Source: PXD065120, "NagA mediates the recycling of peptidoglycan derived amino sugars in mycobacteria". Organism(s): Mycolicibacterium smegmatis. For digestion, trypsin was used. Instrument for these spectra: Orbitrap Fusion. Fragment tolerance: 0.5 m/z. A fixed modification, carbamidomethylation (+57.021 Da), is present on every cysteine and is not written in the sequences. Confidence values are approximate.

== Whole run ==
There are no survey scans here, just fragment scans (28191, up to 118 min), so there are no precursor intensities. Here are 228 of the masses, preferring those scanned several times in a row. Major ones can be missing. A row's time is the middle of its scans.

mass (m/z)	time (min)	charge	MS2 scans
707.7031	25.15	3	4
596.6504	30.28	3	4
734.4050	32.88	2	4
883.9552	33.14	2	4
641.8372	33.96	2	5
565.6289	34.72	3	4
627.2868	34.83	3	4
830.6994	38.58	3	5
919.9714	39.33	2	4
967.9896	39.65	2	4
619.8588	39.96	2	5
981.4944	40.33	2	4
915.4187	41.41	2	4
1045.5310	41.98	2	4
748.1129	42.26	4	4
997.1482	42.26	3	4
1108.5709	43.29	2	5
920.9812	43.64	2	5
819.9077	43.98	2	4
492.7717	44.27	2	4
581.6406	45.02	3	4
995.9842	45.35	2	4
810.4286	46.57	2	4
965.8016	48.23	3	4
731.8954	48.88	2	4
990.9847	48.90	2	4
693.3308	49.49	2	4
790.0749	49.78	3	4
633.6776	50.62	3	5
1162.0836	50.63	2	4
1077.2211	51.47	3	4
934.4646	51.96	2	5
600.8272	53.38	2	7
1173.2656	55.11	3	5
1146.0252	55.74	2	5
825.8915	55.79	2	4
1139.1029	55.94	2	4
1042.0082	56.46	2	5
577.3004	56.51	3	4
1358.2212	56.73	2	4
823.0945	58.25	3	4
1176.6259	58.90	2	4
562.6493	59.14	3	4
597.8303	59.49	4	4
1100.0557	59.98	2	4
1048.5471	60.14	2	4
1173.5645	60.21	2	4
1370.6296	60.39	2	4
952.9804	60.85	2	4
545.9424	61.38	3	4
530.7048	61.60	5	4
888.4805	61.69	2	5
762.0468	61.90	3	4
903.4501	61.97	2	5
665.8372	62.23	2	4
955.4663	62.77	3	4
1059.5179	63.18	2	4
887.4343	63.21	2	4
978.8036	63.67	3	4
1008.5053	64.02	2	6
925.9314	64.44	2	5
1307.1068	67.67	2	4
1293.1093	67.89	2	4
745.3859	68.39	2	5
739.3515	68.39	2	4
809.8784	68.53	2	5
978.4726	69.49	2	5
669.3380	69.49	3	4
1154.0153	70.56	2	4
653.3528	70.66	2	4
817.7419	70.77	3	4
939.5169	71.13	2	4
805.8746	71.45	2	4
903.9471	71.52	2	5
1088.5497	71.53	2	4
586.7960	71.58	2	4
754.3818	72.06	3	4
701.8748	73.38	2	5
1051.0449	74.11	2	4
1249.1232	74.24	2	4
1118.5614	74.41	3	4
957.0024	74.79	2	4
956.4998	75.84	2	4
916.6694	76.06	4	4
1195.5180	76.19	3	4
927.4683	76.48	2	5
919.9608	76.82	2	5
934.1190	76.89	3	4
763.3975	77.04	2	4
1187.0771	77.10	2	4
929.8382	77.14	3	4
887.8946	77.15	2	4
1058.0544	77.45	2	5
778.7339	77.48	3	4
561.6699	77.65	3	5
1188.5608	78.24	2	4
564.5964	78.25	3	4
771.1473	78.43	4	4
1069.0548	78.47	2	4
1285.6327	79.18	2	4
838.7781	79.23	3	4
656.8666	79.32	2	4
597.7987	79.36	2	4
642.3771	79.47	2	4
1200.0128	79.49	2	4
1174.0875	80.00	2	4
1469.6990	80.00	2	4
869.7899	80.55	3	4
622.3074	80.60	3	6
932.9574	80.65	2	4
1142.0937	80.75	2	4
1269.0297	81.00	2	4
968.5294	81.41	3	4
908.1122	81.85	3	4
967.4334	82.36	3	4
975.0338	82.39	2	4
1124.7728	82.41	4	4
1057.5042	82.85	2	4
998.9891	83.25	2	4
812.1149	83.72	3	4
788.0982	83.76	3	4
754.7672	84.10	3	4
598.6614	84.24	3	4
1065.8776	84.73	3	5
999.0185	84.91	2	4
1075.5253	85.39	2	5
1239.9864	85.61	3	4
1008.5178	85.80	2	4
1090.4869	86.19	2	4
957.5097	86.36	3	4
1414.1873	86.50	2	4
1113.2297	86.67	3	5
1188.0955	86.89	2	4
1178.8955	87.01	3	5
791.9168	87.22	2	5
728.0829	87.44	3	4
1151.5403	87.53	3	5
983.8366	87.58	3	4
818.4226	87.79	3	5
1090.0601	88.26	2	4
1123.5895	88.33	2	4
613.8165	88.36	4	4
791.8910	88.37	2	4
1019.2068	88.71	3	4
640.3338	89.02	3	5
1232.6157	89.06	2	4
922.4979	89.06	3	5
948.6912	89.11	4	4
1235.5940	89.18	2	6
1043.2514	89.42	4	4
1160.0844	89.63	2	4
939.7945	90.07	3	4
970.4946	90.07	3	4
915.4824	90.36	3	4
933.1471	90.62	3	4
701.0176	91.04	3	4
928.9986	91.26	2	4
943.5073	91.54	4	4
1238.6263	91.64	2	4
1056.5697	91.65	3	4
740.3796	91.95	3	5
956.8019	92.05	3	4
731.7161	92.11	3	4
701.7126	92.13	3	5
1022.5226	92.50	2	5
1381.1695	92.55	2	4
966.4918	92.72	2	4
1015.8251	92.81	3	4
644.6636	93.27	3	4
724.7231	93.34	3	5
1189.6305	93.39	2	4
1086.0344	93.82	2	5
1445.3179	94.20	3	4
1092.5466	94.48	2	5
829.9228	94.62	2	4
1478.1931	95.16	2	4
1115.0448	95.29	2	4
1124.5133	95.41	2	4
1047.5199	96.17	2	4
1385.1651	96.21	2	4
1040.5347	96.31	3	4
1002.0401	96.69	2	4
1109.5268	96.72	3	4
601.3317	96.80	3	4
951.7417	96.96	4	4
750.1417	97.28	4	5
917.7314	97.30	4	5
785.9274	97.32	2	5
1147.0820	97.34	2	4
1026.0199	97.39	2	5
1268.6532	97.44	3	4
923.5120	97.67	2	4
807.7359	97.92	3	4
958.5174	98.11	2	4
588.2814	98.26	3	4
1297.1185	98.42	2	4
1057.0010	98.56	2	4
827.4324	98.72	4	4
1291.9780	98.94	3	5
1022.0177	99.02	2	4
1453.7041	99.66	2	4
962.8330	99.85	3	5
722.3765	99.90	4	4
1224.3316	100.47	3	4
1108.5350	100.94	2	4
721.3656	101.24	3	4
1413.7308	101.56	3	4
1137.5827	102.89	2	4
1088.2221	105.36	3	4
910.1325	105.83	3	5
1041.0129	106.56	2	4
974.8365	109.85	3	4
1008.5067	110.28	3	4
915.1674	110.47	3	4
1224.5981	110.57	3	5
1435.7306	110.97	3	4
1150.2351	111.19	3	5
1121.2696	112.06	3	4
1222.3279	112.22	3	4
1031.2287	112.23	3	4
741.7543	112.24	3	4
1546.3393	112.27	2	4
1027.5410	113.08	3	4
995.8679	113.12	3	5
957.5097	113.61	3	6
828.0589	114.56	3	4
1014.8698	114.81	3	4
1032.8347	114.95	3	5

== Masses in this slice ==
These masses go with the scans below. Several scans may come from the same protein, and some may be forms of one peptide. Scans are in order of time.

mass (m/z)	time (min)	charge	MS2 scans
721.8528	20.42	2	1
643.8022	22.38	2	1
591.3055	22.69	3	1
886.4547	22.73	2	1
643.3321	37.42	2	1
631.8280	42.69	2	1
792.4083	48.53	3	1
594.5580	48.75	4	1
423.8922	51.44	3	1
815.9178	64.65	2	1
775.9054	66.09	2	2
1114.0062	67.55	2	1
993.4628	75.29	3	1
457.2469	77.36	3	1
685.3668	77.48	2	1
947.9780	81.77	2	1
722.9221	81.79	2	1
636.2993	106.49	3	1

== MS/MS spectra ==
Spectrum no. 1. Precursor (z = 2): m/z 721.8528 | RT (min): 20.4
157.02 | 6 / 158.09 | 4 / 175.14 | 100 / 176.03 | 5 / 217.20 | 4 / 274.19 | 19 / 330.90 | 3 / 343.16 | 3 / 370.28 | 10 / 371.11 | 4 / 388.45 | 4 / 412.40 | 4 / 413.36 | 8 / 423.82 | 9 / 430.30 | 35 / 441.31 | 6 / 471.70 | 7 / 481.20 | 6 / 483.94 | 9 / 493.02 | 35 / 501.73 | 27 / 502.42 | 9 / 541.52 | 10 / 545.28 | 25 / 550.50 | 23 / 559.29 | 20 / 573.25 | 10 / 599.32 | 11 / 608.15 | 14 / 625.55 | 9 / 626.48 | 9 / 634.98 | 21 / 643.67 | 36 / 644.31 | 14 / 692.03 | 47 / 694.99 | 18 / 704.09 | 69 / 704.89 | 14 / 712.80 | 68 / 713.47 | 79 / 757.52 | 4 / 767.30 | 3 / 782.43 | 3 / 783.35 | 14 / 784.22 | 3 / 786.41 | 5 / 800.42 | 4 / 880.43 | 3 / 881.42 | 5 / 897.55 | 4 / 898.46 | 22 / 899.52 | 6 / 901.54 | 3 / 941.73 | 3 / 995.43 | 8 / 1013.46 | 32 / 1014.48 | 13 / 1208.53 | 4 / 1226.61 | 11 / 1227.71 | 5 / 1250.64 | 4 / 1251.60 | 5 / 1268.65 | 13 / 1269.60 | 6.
Fragment assignments: 175.14 is y1 | 430.30 is y3 | 545.28 is y4 | 388.45 is y6^2 | 501.73 is y8^2 | 559.29 is y9^2 | 441.31 is b4 | 783.35 is b7 | 898.46 is b8 | 1013.46 is b9 | 1268.65 is b11 | 634.98 is b11^2 | 412.40 is y3-18 | 757.52 is y6-18 | 550.50 is y9-18^2 | 880.43 is b8-18 | 881.42 is b8-17 | 995.43 is b9-18 | 1250.64 is b11-18 | 1251.60 is b11-17 | 712.80 is p-18^2 | 784.22 is b7 M+1 | 899.52 is b8 M+1 | 1014.48 is b9 M+1 | 1269.60 is b11 M+1
Proposed peptide: LPDDARDDDVRR [0.99]

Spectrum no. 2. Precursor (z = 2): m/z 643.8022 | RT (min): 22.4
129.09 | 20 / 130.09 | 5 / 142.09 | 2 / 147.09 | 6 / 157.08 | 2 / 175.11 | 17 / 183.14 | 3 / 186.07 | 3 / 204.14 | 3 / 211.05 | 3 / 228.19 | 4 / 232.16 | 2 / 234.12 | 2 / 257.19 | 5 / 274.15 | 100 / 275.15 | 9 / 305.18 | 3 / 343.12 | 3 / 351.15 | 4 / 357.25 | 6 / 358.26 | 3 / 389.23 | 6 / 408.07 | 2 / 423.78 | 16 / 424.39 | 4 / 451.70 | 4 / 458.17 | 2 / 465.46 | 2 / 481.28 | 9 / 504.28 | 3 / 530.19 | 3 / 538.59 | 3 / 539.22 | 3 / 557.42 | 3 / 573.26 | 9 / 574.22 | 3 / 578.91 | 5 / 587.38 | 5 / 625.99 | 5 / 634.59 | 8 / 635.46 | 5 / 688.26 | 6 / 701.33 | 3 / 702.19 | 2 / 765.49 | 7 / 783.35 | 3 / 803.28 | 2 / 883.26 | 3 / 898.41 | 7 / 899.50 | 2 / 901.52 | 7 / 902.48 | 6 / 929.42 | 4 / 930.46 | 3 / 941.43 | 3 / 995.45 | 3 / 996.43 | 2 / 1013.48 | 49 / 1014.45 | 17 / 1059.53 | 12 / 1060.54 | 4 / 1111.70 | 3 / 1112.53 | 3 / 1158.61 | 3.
Relative to scan 1, the neutral mass is about 156.10 Da lighter. Recurring here: scan 1's b7, b8, b9 and y1. Shifted by that mass, divided by the ion's charge: that scan's b11 to 1112.53 (b10 here), y3 to 274.15 (y2 here), y4 to 389.23 (y3 here), y8^2 to 423.78 (y7^2 here), y9^2 to 481.28 (y8^2 here).
Fragment assignments: 175.11 is y1 | 274.15 is y2 | 389.23 is y3 | 504.28 is y4 | 423.78 is y7^2 | 481.28 is y8^2 | 587.38 is y10^2 | 783.35 is b7 | 898.41 is b8 | 1013.48 is b9 | 1112.53 is b10 | 157.08 is y1-18 | 257.19 is y2-17 | 1059.53 is y9-17 | 995.45 is b9-18 | 183.14 is a2 | 899.50 is b8 M+1 | 1014.45 is b9 M+1 | 1060.54 is y9-17 M+1
Proposed peptide: LPDDARDDDVR [0.99]

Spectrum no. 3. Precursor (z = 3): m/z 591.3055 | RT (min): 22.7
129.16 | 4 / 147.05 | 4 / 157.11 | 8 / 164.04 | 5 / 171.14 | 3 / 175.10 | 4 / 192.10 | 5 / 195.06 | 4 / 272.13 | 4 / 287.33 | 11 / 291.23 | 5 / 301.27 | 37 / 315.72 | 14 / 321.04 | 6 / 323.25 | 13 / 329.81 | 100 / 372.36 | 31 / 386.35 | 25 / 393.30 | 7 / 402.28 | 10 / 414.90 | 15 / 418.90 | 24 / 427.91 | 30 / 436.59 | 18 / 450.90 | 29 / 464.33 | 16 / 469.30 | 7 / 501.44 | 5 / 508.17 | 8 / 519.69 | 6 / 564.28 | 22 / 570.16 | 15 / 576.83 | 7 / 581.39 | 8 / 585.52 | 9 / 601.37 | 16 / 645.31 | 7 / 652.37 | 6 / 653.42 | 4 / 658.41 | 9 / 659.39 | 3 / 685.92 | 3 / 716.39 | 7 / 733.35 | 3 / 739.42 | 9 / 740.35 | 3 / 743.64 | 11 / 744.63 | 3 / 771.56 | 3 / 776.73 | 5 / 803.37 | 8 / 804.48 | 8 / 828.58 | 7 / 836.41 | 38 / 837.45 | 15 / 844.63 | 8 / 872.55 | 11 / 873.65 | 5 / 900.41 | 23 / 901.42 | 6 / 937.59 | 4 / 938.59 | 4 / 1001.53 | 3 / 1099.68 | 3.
Fragment assignments: 175.10 is y1 | 393.30 is y3 | 508.17 is y4 | 645.31 is y5 | 716.39 is y6 | 803.37 is y7 | 402.28 is y7^2 | 900.41 is y8 | 450.90 is y8^2 | 1001.53 is y9 | 501.44 is y9^2 | 372.36 is y10^3 | 464.33 is b4 | 601.37 is b5 | 658.41 is b6 | 329.81 is b6^2 | 771.56 is b7 | 386.35 is b7^2 | 872.55 is b8 | 564.28 is b11^2 | 157.11 is y1-18 | 427.91 is b8-18^2 | 129.16 is a1 | 301.27 is b5^2 or y8^3 | 323.25 is a3 or y5^2 | 585.52 is p-18^3 | 659.39 is b6 M+1 | 873.65 is b8 M+1 | 901.42 is y8 M+1
Proposed peptide: RPPLHGLTPSAHDM[Oxidation]AR [0.99]

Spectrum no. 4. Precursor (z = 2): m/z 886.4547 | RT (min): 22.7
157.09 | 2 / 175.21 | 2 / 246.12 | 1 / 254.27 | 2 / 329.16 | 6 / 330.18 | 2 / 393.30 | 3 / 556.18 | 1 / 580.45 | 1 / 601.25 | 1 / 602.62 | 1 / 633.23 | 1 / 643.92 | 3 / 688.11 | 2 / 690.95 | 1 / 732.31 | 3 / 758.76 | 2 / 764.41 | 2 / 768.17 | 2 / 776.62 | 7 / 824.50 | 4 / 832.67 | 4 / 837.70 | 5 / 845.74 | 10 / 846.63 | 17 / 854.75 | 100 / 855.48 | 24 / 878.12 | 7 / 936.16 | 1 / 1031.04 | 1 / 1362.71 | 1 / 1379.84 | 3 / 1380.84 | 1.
Fragment assignments: 175.21 is y1 | 393.30 is y3 | 254.27 is b2 | 1379.84 is b13 | 854.75 is b8-18 | 855.48 is b8-17 | 1380.84 is b13 M+1
Proposed peptide: RPPLHGLTPSAHDM[Oxidation]AR [0.90]

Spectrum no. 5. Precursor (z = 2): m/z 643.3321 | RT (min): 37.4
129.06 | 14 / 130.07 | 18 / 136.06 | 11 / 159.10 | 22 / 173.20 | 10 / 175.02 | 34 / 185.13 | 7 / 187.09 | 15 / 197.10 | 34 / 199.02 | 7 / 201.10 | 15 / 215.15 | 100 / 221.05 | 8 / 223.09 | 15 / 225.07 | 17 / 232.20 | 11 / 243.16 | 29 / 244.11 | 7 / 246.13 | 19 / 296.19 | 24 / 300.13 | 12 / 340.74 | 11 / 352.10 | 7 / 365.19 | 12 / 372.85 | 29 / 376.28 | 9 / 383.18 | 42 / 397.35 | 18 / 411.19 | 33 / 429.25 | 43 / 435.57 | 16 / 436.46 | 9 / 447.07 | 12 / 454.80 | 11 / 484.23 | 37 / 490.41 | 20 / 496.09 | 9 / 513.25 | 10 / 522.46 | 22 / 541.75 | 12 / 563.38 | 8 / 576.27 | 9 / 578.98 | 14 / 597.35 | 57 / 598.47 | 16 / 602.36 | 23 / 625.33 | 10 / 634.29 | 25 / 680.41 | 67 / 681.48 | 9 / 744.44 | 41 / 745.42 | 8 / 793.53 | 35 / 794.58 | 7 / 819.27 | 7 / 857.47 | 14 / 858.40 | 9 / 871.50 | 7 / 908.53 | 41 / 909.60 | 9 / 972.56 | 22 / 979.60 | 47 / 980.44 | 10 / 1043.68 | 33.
Fragment assignments: 175.02 is y1 | 246.13 is y2 | 383.18 is y3 | 484.23 is y4 | 597.35 is y5 | 744.44 is y6 | 372.85 is y6^2 | 857.47 is y7 | 972.56 is y8 | 1043.68 is y9 | 522.46 is y9^2 | 578.98 is y10^2 | 243.16 is b2 | 429.25 is b4 | 365.19 is y3-18 | 225.07 is b2-18 | 296.19 is b3-18 | 411.19 is b4-18 | 215.15 is a2 | 634.29 is p-18^2 | 598.47 is y5 M+1 | 745.42 is y6 M+1 | 858.40 is y7 M+1
Proposed peptide: ELADIM[Oxidation]LTHAR [0.99]

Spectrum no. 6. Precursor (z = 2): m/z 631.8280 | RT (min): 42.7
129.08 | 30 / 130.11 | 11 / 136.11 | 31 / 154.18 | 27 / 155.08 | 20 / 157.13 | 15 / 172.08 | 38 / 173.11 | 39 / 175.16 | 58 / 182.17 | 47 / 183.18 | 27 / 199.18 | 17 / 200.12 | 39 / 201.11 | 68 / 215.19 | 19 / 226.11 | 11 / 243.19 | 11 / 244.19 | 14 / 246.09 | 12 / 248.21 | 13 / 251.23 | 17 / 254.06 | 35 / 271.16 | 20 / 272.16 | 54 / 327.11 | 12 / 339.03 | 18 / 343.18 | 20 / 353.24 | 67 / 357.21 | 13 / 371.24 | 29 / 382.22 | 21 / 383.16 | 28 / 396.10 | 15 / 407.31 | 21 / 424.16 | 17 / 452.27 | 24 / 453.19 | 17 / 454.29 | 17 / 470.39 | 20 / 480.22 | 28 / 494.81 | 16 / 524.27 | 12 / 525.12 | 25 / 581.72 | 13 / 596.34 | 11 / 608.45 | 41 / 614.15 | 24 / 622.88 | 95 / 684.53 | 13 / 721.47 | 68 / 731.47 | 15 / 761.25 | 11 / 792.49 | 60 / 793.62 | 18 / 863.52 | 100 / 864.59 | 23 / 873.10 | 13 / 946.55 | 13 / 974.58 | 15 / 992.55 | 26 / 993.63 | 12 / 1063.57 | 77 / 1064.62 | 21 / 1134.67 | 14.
Fragment assignments: 175.16 is y1 | 246.09 is y2 | 480.22 is y4 | 608.45 is y5 | 721.47 is y6 | 792.49 is y7 | 863.52 is y8 | 992.55 is y9 | 1063.57 is y10 | 1134.67 is y11 | 200.12 is b2 | 271.16 is b3 | 157.13 is y1-18 | 974.58 is y9-18 | 182.17 is b2-18 | 254.06 is b3-17 | 382.22 is b4-18 | 383.16 is b4-17 | 524.27 is b6-18 | 172.08 is a2 | 243.19 is a3 | 622.88 is p-18^2 | 136.11 is imm(Y) | 793.62 is y7 M+1 | 864.59 is y8 M+1 | 993.63 is y9 M+1 | 1064.62 is y10 M+1
Proposed peptide: QAAEAALQAYAR [0.99]

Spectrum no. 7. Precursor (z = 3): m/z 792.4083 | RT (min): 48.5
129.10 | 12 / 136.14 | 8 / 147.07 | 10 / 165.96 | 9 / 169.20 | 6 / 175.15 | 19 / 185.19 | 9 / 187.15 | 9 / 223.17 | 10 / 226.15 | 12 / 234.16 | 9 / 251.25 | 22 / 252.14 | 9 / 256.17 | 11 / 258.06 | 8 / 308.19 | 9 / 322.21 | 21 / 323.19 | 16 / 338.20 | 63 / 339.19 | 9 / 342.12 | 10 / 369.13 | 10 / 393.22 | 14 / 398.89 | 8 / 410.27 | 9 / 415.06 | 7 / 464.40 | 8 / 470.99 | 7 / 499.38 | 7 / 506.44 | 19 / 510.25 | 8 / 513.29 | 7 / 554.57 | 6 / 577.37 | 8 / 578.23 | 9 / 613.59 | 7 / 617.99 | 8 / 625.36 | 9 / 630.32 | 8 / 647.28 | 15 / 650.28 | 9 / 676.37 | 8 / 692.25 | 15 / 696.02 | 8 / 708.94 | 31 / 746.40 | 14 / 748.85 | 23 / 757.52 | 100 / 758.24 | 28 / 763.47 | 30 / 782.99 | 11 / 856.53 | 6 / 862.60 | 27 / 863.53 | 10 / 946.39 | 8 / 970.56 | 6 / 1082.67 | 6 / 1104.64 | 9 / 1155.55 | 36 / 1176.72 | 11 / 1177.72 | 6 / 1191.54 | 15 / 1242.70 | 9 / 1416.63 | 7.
Fragment assignments: 175.15 is y1 | 338.20 is y2 | 510.25 is y4 | 647.28 is y5 | 746.40 is y6 | 946.39 is y8 | 1104.64 is y10 | 1191.54 is y11 | 1416.63 is y13 | 708.94 is y13^2 | 757.52 is y14^2 | 251.25 is b2 | 322.21 is b3 | 393.22 is b4 | 506.44 is b5 | 577.37 is b6 | 692.25 is b7 | 763.47 is b8 | 862.60 is b9 | 630.32 is y5-17 | 223.17 is a2 | 136.14 is imm(Y) | 863.53 is b9 M+1
Proposed peptide: LHAALADAVPPQSGTSIVHGDYR [0.99]

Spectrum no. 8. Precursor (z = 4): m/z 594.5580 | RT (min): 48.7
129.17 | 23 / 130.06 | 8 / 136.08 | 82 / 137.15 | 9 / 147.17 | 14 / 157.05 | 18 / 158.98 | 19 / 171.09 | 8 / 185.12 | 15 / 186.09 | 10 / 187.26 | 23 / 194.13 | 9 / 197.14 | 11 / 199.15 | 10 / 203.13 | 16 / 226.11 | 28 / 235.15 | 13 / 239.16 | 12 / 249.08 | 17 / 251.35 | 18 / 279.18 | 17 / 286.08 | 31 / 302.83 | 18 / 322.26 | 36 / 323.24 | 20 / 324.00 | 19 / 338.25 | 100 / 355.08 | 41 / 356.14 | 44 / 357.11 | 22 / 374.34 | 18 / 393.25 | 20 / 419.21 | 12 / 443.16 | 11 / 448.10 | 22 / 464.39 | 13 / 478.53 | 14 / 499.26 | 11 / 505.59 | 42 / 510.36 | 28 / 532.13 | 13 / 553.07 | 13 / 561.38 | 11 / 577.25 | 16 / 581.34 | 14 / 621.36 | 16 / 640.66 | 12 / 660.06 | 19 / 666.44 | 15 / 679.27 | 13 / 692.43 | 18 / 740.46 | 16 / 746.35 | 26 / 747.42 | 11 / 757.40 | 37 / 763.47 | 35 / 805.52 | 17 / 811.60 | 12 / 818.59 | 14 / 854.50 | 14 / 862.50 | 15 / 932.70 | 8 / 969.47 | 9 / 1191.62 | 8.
The same neutral mass as scan 7, in a different charge state and at about the same time. Recurring here: that scan's b7, b8, b9, y2, y4, y6, y11 and y14^2.
Fragment assignments: 338.25 is y2 | 510.36 is y4 | 746.35 is y6 | 553.07 is y10^2 | 1191.62 is y11 | 757.40 is y14^2 | 505.59 is y14^3 | 251.35 is b2 | 322.26 is b3 | 393.25 is b4 | 197.14 is b4^2 | 692.43 is b7 | 763.47 is b8 | 862.50 is b9 | 136.08 is imm(Y) | 747.42 is y6 M+1
Proposed peptide: LHAALADAVPPQSGTSIVHGDYR [0.99]

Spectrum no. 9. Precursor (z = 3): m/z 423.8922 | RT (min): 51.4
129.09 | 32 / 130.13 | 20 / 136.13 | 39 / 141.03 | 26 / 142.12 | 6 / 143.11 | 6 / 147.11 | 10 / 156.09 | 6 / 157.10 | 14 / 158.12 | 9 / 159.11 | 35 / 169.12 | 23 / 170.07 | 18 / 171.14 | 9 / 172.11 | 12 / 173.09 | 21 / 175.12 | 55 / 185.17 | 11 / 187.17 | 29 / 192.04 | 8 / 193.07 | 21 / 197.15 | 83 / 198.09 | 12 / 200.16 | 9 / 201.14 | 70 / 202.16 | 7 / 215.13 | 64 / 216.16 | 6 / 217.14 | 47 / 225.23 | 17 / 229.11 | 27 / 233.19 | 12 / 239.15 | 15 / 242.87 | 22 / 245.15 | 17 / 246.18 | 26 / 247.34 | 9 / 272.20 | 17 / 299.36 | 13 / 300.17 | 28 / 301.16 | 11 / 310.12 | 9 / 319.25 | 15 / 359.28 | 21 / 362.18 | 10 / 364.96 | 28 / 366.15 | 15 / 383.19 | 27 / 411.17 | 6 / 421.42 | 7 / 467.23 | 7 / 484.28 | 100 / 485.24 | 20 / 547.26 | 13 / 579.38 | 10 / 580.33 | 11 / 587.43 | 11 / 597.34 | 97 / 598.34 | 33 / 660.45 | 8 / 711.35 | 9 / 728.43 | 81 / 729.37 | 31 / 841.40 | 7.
Against scan 5, this peptide measures about 15.99 Da lighter. Recurring here: scan 5's y1, y2, y3, y4 and y5. Shifted by that mass, divided by the ion's charge: scan 5's y6 to 728.43, y6^2 to 364.96, y7 to 841.40.
Fragment assignments: 175.12 is y1 | 246.18 is y2 | 383.19 is y3 | 484.28 is y4 | 597.34 is y5 | 299.36 is y5^2 | 728.43 is y6 | 364.96 is y6^2 | 841.40 is y7 | 421.42 is y7^2 | 157.10 is y1-18 | 229.11 is y2-17 | 467.23 is y4-17 | 579.38 is y5-18 | 580.33 is y5-17 | 711.35 is y6-17 | 411.17 is b4-18 | 215.13 is a2 | 485.24 is y4 M+1 | 598.34 is y5 M+1 | 729.37 is y6 M+1
Proposed peptide: ELADIMLTHAR [0.99]

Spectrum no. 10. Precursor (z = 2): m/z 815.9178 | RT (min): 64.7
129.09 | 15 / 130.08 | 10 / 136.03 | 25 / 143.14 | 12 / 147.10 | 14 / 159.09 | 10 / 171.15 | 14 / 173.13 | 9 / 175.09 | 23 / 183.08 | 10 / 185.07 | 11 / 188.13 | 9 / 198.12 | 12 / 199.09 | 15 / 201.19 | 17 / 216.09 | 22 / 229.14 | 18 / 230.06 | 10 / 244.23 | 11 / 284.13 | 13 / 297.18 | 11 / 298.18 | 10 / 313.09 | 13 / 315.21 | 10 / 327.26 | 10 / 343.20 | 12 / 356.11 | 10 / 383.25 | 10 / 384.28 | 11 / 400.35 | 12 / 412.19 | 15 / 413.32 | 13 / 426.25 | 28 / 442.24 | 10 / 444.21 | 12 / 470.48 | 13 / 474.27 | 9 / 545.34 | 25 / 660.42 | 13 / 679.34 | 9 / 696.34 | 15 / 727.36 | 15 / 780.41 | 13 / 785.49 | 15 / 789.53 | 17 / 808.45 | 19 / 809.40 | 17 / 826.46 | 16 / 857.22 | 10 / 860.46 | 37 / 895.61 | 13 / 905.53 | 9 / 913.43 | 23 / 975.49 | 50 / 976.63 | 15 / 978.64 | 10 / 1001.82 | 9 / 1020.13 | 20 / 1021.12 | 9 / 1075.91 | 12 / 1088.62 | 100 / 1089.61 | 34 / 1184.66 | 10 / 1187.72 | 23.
Fragment assignments: 175.09 is y1 | 474.27 is y4 | 545.34 is y5 | 660.42 is y6 | 789.53 is y7 | 860.46 is y8 | 975.49 is y9 | 1088.62 is y10 | 1187.72 is y11 | 229.14 is b2 | 343.20 is b3 | 444.21 is b4 | 426.25 is b4-18 | 201.19 is a2 | 315.21 is a3 | 976.63 is y9 M+1 | 1089.61 is y10 M+1
Proposed peptide: IDNTVLDAEDATVVR [0.99]

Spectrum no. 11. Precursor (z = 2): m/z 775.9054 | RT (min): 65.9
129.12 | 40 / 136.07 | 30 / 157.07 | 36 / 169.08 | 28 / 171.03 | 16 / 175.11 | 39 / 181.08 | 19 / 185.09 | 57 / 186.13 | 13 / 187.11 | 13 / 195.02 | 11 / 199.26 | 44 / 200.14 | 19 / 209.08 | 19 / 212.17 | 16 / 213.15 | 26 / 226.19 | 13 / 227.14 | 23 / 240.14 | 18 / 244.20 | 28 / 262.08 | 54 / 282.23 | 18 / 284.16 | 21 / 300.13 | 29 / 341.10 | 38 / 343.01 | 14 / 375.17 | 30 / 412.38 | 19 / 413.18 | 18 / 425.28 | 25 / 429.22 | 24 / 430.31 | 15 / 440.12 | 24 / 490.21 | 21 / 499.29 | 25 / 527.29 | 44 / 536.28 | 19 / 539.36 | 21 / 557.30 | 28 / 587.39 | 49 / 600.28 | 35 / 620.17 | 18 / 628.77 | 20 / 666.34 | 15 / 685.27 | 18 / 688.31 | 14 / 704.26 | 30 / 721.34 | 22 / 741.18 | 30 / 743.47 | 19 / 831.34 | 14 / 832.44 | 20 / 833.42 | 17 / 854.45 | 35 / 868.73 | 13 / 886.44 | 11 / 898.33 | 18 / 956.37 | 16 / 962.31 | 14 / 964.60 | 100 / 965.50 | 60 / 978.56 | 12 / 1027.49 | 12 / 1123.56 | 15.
Fragment assignments: 244.20 is y2 | 429.22 is y4 | 557.30 is y5 | 704.26 is y6 | 964.60 is y8 | 227.14 is b2 | 341.10 is b3 | 587.39 is b5 | 129.12 is y1-18 | 226.19 is y2-18 | 539.36 is y5-18 | 209.08 is b2-18 | 666.34 is b6-18 | 199.26 is a2 | 136.07 is imm(Y) | 965.50 is y8 M+1
Proposed peptide: LLNM[Oxidation]VPYFQANPK [0.99]

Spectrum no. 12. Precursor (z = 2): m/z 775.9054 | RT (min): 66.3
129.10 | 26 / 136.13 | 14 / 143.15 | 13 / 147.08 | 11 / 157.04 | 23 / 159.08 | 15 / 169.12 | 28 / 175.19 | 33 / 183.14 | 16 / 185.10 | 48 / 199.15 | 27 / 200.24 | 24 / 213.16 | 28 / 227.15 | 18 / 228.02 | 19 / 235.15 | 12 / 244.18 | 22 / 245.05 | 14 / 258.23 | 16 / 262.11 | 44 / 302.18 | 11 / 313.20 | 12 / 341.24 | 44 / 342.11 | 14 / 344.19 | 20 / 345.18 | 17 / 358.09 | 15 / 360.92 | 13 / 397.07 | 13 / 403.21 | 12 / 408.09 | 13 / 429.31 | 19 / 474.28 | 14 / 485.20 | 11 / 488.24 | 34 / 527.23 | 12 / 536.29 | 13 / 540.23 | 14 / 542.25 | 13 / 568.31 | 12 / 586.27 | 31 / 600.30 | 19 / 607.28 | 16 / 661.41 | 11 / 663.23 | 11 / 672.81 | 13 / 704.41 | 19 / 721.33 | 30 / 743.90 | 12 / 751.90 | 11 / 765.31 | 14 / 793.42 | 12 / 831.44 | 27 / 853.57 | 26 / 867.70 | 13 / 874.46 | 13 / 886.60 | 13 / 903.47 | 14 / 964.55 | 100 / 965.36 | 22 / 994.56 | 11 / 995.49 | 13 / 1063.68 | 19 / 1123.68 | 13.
Same precursor as scan 11 and at about the same time. Shared peaks include that scan's b2, b3, y2, y4, y6 and y8.
Fragment assignments: 147.08 is y1 | 244.18 is y2 | 358.09 is y3 | 429.31 is y4 | 704.41 is y6 | 964.55 is y8 | 1063.68 is y9 | 227.15 is b2 | 341.24 is b3 | 488.24 is b4 | 994.56 is b8 | 129.10 is y1-18 | 199.15 is a2 | 313.20 is a3 | 136.13 is imm(Y) | 965.36 is y8 M+1
Proposed peptide: LLNM[Oxidation]VPYFQANPK [0.99]

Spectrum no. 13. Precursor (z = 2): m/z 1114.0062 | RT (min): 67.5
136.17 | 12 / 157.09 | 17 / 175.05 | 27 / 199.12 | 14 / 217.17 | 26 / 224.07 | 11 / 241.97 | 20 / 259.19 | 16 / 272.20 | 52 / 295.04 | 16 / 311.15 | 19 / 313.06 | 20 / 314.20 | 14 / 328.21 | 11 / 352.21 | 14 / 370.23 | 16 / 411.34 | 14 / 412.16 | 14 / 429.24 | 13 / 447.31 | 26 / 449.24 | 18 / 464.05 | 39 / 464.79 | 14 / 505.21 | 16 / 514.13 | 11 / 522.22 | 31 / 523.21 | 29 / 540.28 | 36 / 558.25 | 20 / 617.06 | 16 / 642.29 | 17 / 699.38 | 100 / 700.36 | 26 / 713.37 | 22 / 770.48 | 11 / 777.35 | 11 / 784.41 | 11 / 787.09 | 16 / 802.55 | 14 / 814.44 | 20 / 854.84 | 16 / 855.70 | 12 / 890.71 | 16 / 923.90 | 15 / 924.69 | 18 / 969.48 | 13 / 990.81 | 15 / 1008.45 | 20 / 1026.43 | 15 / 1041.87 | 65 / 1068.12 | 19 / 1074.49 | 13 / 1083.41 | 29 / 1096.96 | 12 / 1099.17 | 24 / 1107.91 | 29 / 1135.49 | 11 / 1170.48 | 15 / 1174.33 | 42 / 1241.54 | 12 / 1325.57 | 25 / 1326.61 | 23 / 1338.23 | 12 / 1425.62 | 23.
Fragment assignments: 175.05 is y1 | 272.20 is y2 | 642.29 is y5 | 699.38 is y6 | 814.44 is y7 | 1026.43 is y9 | 1083.41 is y10 | 1170.48 is y11 | 1241.54 is y12 | 1425.62 is y14 | 713.37 is y14^2 | 787.09 is y15^2 | 558.25 is b6 | 157.09 is y1-18 | 1008.45 is y9-18 | 412.16 is b5-18 | 540.28 is b6-18 | 784.41 is b8-18 | 969.48 is b10-17 | 700.36 is y6 M+1
Proposed peptide: TSGPSQPFPSASGPDDGPSWPR [0.99]

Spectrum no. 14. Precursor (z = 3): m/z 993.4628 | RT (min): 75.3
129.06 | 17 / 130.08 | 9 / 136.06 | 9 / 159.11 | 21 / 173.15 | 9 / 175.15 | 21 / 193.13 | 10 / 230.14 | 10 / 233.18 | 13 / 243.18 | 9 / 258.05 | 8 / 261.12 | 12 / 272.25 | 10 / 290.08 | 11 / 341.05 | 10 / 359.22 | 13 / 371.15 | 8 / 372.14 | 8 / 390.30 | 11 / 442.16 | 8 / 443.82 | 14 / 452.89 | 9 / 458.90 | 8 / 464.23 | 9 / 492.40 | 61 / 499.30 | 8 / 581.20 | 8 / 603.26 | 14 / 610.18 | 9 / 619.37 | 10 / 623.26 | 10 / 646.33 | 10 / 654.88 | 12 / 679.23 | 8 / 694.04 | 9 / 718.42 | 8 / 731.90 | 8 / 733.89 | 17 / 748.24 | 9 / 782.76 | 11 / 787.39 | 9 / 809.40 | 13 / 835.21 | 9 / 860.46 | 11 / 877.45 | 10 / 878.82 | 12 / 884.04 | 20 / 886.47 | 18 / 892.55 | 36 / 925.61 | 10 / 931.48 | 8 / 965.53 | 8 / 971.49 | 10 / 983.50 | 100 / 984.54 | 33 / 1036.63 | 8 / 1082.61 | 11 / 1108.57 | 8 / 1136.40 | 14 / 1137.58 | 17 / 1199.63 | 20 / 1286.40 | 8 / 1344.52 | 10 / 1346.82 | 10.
Fragment assignments: 175.15 is y1 | 290.08 is y2 | 603.26 is y5 | 718.42 is y6 | 886.47 is y8 | 443.82 is y8^2 | 983.50 is y9 | 492.40 is y9^2 | 1082.61 is y10 | 359.22 is b3 | 619.37 is b11^2 | 654.88 is b12^2 | 499.30 is b13^3 | 892.55 is b16^2 | 965.53 is y9-18 | 733.89 is y14-18^2 | 1199.63 is y22-18^2 | 159.11 is imm(W) | 984.54 is y9 M+1
Proposed peptide: NPM[Oxidation]FGHIHTDAAWSSDLVPPADELADR [0.99]

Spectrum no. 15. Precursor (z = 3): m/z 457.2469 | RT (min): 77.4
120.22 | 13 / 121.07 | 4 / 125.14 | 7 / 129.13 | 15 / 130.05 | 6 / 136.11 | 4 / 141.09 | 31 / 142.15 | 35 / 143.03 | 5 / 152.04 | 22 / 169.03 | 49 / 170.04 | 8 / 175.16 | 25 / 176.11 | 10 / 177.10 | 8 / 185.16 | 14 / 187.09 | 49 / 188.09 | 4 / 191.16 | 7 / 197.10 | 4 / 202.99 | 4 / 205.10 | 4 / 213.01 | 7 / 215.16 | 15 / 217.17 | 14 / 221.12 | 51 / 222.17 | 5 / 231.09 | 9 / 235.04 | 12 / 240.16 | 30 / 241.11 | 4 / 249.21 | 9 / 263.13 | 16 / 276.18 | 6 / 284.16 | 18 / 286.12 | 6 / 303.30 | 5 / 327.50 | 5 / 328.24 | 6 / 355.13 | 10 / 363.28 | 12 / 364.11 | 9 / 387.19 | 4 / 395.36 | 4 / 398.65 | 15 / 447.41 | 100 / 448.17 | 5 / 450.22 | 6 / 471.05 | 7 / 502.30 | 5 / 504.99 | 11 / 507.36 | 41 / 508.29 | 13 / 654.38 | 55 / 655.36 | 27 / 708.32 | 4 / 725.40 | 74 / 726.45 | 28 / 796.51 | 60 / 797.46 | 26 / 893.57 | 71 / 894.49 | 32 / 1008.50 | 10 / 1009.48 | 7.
Fragment assignments: 175.16 is y1 | 303.30 is y2 | 450.22 is y3 | 507.36 is y4 | 654.38 is y5 | 725.40 is y6 | 363.28 is y6^2 | 796.51 is y7 | 398.65 is y7^2 | 893.57 is y8 | 447.41 is y8^2 | 1008.50 is y9 | 504.99 is y9^2 | 215.16 is b2 | 197.10 is b2-18 | 187.09 is a2 | 120.22 is imm(F) | 508.29 is y4 M+1 | 655.36 is y5 M+1 | 726.45 is y6 M+1 | 797.46 is y7 M+1 | 894.49 is y8 M+1 | 1009.48 is y9 M+1
Proposed peptide: LTFDPAAFGFKR [0.99]

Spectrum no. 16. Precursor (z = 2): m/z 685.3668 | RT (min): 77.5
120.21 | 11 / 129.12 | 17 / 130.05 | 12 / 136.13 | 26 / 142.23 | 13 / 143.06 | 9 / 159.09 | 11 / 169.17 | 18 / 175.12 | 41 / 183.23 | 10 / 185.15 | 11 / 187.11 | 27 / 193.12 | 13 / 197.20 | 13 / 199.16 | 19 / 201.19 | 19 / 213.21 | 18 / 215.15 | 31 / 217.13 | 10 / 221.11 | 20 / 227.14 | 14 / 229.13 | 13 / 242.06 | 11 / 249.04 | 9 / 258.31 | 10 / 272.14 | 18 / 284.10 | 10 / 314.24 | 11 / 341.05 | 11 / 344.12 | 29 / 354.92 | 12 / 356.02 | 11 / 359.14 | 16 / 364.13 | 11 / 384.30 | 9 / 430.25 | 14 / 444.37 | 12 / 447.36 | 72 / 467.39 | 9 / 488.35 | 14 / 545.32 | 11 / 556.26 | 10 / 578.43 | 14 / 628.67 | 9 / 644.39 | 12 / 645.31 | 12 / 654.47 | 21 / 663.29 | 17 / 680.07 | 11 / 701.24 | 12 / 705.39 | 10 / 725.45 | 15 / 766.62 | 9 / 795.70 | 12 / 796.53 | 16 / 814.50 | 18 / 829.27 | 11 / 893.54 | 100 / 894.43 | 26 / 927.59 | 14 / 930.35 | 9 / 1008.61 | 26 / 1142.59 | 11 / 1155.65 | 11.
The same neutral mass as scan 15, in a different charge state and at about the same time. Shared peaks include scan 15's b2, y1, y5, y6, y7, y8, y8^2 and y9.
Fragment assignments: 175.12 is y1 | 654.47 is y5 | 725.45 is y6 | 796.53 is y7 | 893.54 is y8 | 447.36 is y8^2 | 1008.61 is y9 | 1155.65 is y10 | 578.43 is y10^2 | 215.15 is b2 | 645.31 is b6 | 197.20 is b2-18 | 556.26 is b5-18 | 187.11 is a2 | 120.21 is imm(F) | 894.43 is y8 M+1
Proposed peptide: LTFDPAAFGFKR [0.99]

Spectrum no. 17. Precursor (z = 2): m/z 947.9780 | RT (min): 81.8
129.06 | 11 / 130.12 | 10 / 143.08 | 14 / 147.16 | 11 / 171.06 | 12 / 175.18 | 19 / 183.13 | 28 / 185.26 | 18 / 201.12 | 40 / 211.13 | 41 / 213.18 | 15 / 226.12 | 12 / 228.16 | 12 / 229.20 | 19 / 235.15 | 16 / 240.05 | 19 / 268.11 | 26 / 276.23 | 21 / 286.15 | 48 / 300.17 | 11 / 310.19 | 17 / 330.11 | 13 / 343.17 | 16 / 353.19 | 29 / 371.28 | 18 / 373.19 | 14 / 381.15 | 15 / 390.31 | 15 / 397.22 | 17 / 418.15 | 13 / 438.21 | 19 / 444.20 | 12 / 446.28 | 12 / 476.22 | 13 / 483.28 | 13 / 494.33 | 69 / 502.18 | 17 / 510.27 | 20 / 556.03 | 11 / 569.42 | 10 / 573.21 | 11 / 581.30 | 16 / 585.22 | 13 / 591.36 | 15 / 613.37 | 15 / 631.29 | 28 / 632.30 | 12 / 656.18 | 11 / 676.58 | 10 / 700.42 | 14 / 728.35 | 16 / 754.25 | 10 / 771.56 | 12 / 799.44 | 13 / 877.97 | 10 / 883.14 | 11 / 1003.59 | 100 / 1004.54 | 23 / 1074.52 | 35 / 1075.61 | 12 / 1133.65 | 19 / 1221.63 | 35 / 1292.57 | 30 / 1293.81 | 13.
Fragment assignments: 147.16 is y1 | 310.19 is y2 | 397.22 is y3 | 494.33 is y4 | 631.29 is y5 | 1003.59 is y8 | 1074.52 is y9 | 1221.63 is y10 | 1292.57 is y11 | 229.20 is b2 | 286.15 is b3 | 129.06 is y1-18 | 476.22 is y4-18 | 613.37 is y5-18 | 211.13 is b2-18 | 268.11 is b3-18 | 381.15 is b4-18 | 438.21 is b5-18 | 585.22 is b6-18 | 201.12 is a2 | 371.28 is a4 | 632.30 is y5 M+1 | 1004.54 is y8 M+1 | 1075.61 is y9 M+1
Proposed peptide: EVGIGFAFAPQFHPSYK [0.99]

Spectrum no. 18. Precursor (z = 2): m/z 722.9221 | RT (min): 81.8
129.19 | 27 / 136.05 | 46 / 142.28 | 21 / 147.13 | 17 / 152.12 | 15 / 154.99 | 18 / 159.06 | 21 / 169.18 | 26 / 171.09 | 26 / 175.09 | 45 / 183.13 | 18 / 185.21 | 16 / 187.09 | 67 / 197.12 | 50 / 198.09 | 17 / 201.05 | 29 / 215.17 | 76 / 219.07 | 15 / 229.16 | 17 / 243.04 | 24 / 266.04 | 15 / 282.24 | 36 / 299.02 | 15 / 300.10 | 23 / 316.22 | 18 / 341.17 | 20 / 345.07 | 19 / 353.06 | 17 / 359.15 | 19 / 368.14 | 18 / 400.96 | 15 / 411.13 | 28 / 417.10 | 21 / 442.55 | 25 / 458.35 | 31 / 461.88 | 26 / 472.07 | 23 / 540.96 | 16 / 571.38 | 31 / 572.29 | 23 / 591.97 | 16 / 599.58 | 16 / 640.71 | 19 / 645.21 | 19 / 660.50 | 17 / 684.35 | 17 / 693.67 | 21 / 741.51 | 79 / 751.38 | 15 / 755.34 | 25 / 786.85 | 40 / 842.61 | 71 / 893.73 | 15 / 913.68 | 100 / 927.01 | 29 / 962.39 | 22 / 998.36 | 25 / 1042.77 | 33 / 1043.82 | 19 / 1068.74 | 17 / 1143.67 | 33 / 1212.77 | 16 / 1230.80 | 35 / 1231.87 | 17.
Fragment assignments: 175.09 is y1 | 359.15 is y3 | 458.35 is y4 | 571.38 is y5 | 741.51 is y7 | 842.61 is y8 | 913.68 is y9 | 1042.77 is y10 | 1143.67 is y11 | 1230.80 is y12 | 215.17 is b2 | 341.17 is y3-18 | 1212.77 is y12-18 | 197.12 is b2-18 | 187.09 is a2 | 1043.82 is y10 M+1 | 1231.87 is y12 M+1
Proposed peptide: LTSTEATGILVALR [0.99]

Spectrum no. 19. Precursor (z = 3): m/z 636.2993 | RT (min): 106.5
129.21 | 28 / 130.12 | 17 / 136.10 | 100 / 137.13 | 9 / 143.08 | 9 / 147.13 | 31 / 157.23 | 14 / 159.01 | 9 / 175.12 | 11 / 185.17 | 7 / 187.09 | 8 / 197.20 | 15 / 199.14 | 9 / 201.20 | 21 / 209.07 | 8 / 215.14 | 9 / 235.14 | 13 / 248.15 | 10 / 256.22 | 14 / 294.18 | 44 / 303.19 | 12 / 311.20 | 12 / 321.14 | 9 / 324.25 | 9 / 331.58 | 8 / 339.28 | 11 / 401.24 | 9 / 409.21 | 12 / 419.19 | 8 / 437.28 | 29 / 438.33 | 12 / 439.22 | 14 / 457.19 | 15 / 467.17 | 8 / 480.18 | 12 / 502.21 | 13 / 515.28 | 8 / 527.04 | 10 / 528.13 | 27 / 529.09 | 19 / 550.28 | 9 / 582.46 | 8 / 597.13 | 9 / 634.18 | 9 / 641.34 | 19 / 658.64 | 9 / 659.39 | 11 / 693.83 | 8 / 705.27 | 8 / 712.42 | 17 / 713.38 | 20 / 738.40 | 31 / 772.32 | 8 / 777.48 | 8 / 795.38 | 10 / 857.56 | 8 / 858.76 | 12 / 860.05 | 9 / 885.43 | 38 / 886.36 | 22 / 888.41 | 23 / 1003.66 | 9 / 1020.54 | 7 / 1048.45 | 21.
Fragment assignments: 147.13 is y1 | 294.18 is y2 | 457.19 is y3 | 641.34 is y5 | 712.42 is y6 | 437.28 is b4 | 738.40 is b6 | 885.43 is b7 | 1048.45 is b8 | 439.22 is y3-18 | 419.19 is b4-18 | 201.20 is a2 | 409.21 is a4 | 136.10 is imm(Y) | 159.01 is imm(W) | 438.33 is b4 M+1 | 886.36 is b7 M+1
Proposed peptide: DLAHWDFYM[Oxidation]ALAYFK [0.99]

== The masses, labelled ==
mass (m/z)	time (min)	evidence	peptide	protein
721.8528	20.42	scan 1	LPDDARDDDVRR	fadE36
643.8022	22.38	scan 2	LPDDARDDDVR	fadE36
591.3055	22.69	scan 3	RPPLHGLTPSAHDM[Oxidation]AR	fadE36
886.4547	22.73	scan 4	RPPLHGLTPSAHDM[Oxidation]AR	fadE36
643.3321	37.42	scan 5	ELADIM[Oxidation]LTHAR	trpD
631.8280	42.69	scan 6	QAAEAALQAYAR	Transcriptional regulator-like protein (I7GAS5)
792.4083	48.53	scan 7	LHAALADAVPPQSGTSIVHGDYR	fadE36
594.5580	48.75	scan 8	LHAALADAVPPQSGTSIVHGDYR	fadE36
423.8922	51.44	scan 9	ELADIMLTHAR	trpD
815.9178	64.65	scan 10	IDNTVLDAEDATVVR	fadE36
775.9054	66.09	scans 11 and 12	LLNM[Oxidation]VPYFQANPK	Transcriptional regulator-like protein (I7GAS5)
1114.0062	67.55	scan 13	TSGPSQPFPSASGPDDGPSWPR	trpD
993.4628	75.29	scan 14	NPM[Oxidation]FGHIHTDAAWSSDLVPPADELADR	fadE36
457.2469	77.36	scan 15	LTFDPAAFGFKR	trpD
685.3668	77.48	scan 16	LTFDPAAFGFKR	trpD
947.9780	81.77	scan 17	EVGIGFAFAPQFHPSYK	trpD
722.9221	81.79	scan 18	LTSTEATGILVALR	Transcriptional regulator-like protein (I7GAS5)
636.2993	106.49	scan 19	DLAHWDFYM[Oxidation]ALAYFK	fadE36

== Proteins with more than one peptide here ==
- Scans 1, 2, 3, 4, 7, 8, 10, 14 and 19: 7 peptides of Acyl-CoA dehydrogenase FadE36 (fadE36, I7FMQ8). These scans cover residues 54-69, 177-226, 251-277 and 285-299 of its 337 residues.
- Scans 5, 9, 13, 15, 16 and 17: 4 peptides of Anthranilate phosphoribosyltransferase (trpD, A0R048). These scans cover residues 2-23, 75-85, 165-181 and 266-277 of its 364 residues.
- Scans 6, 11, 12 and 18: 3 peptides of Transcriptional regulator-like protein (MSMEI_3798, I7GAS5). These scans cover residues 11-23, 84-97 and 305-316 of its 318 residues.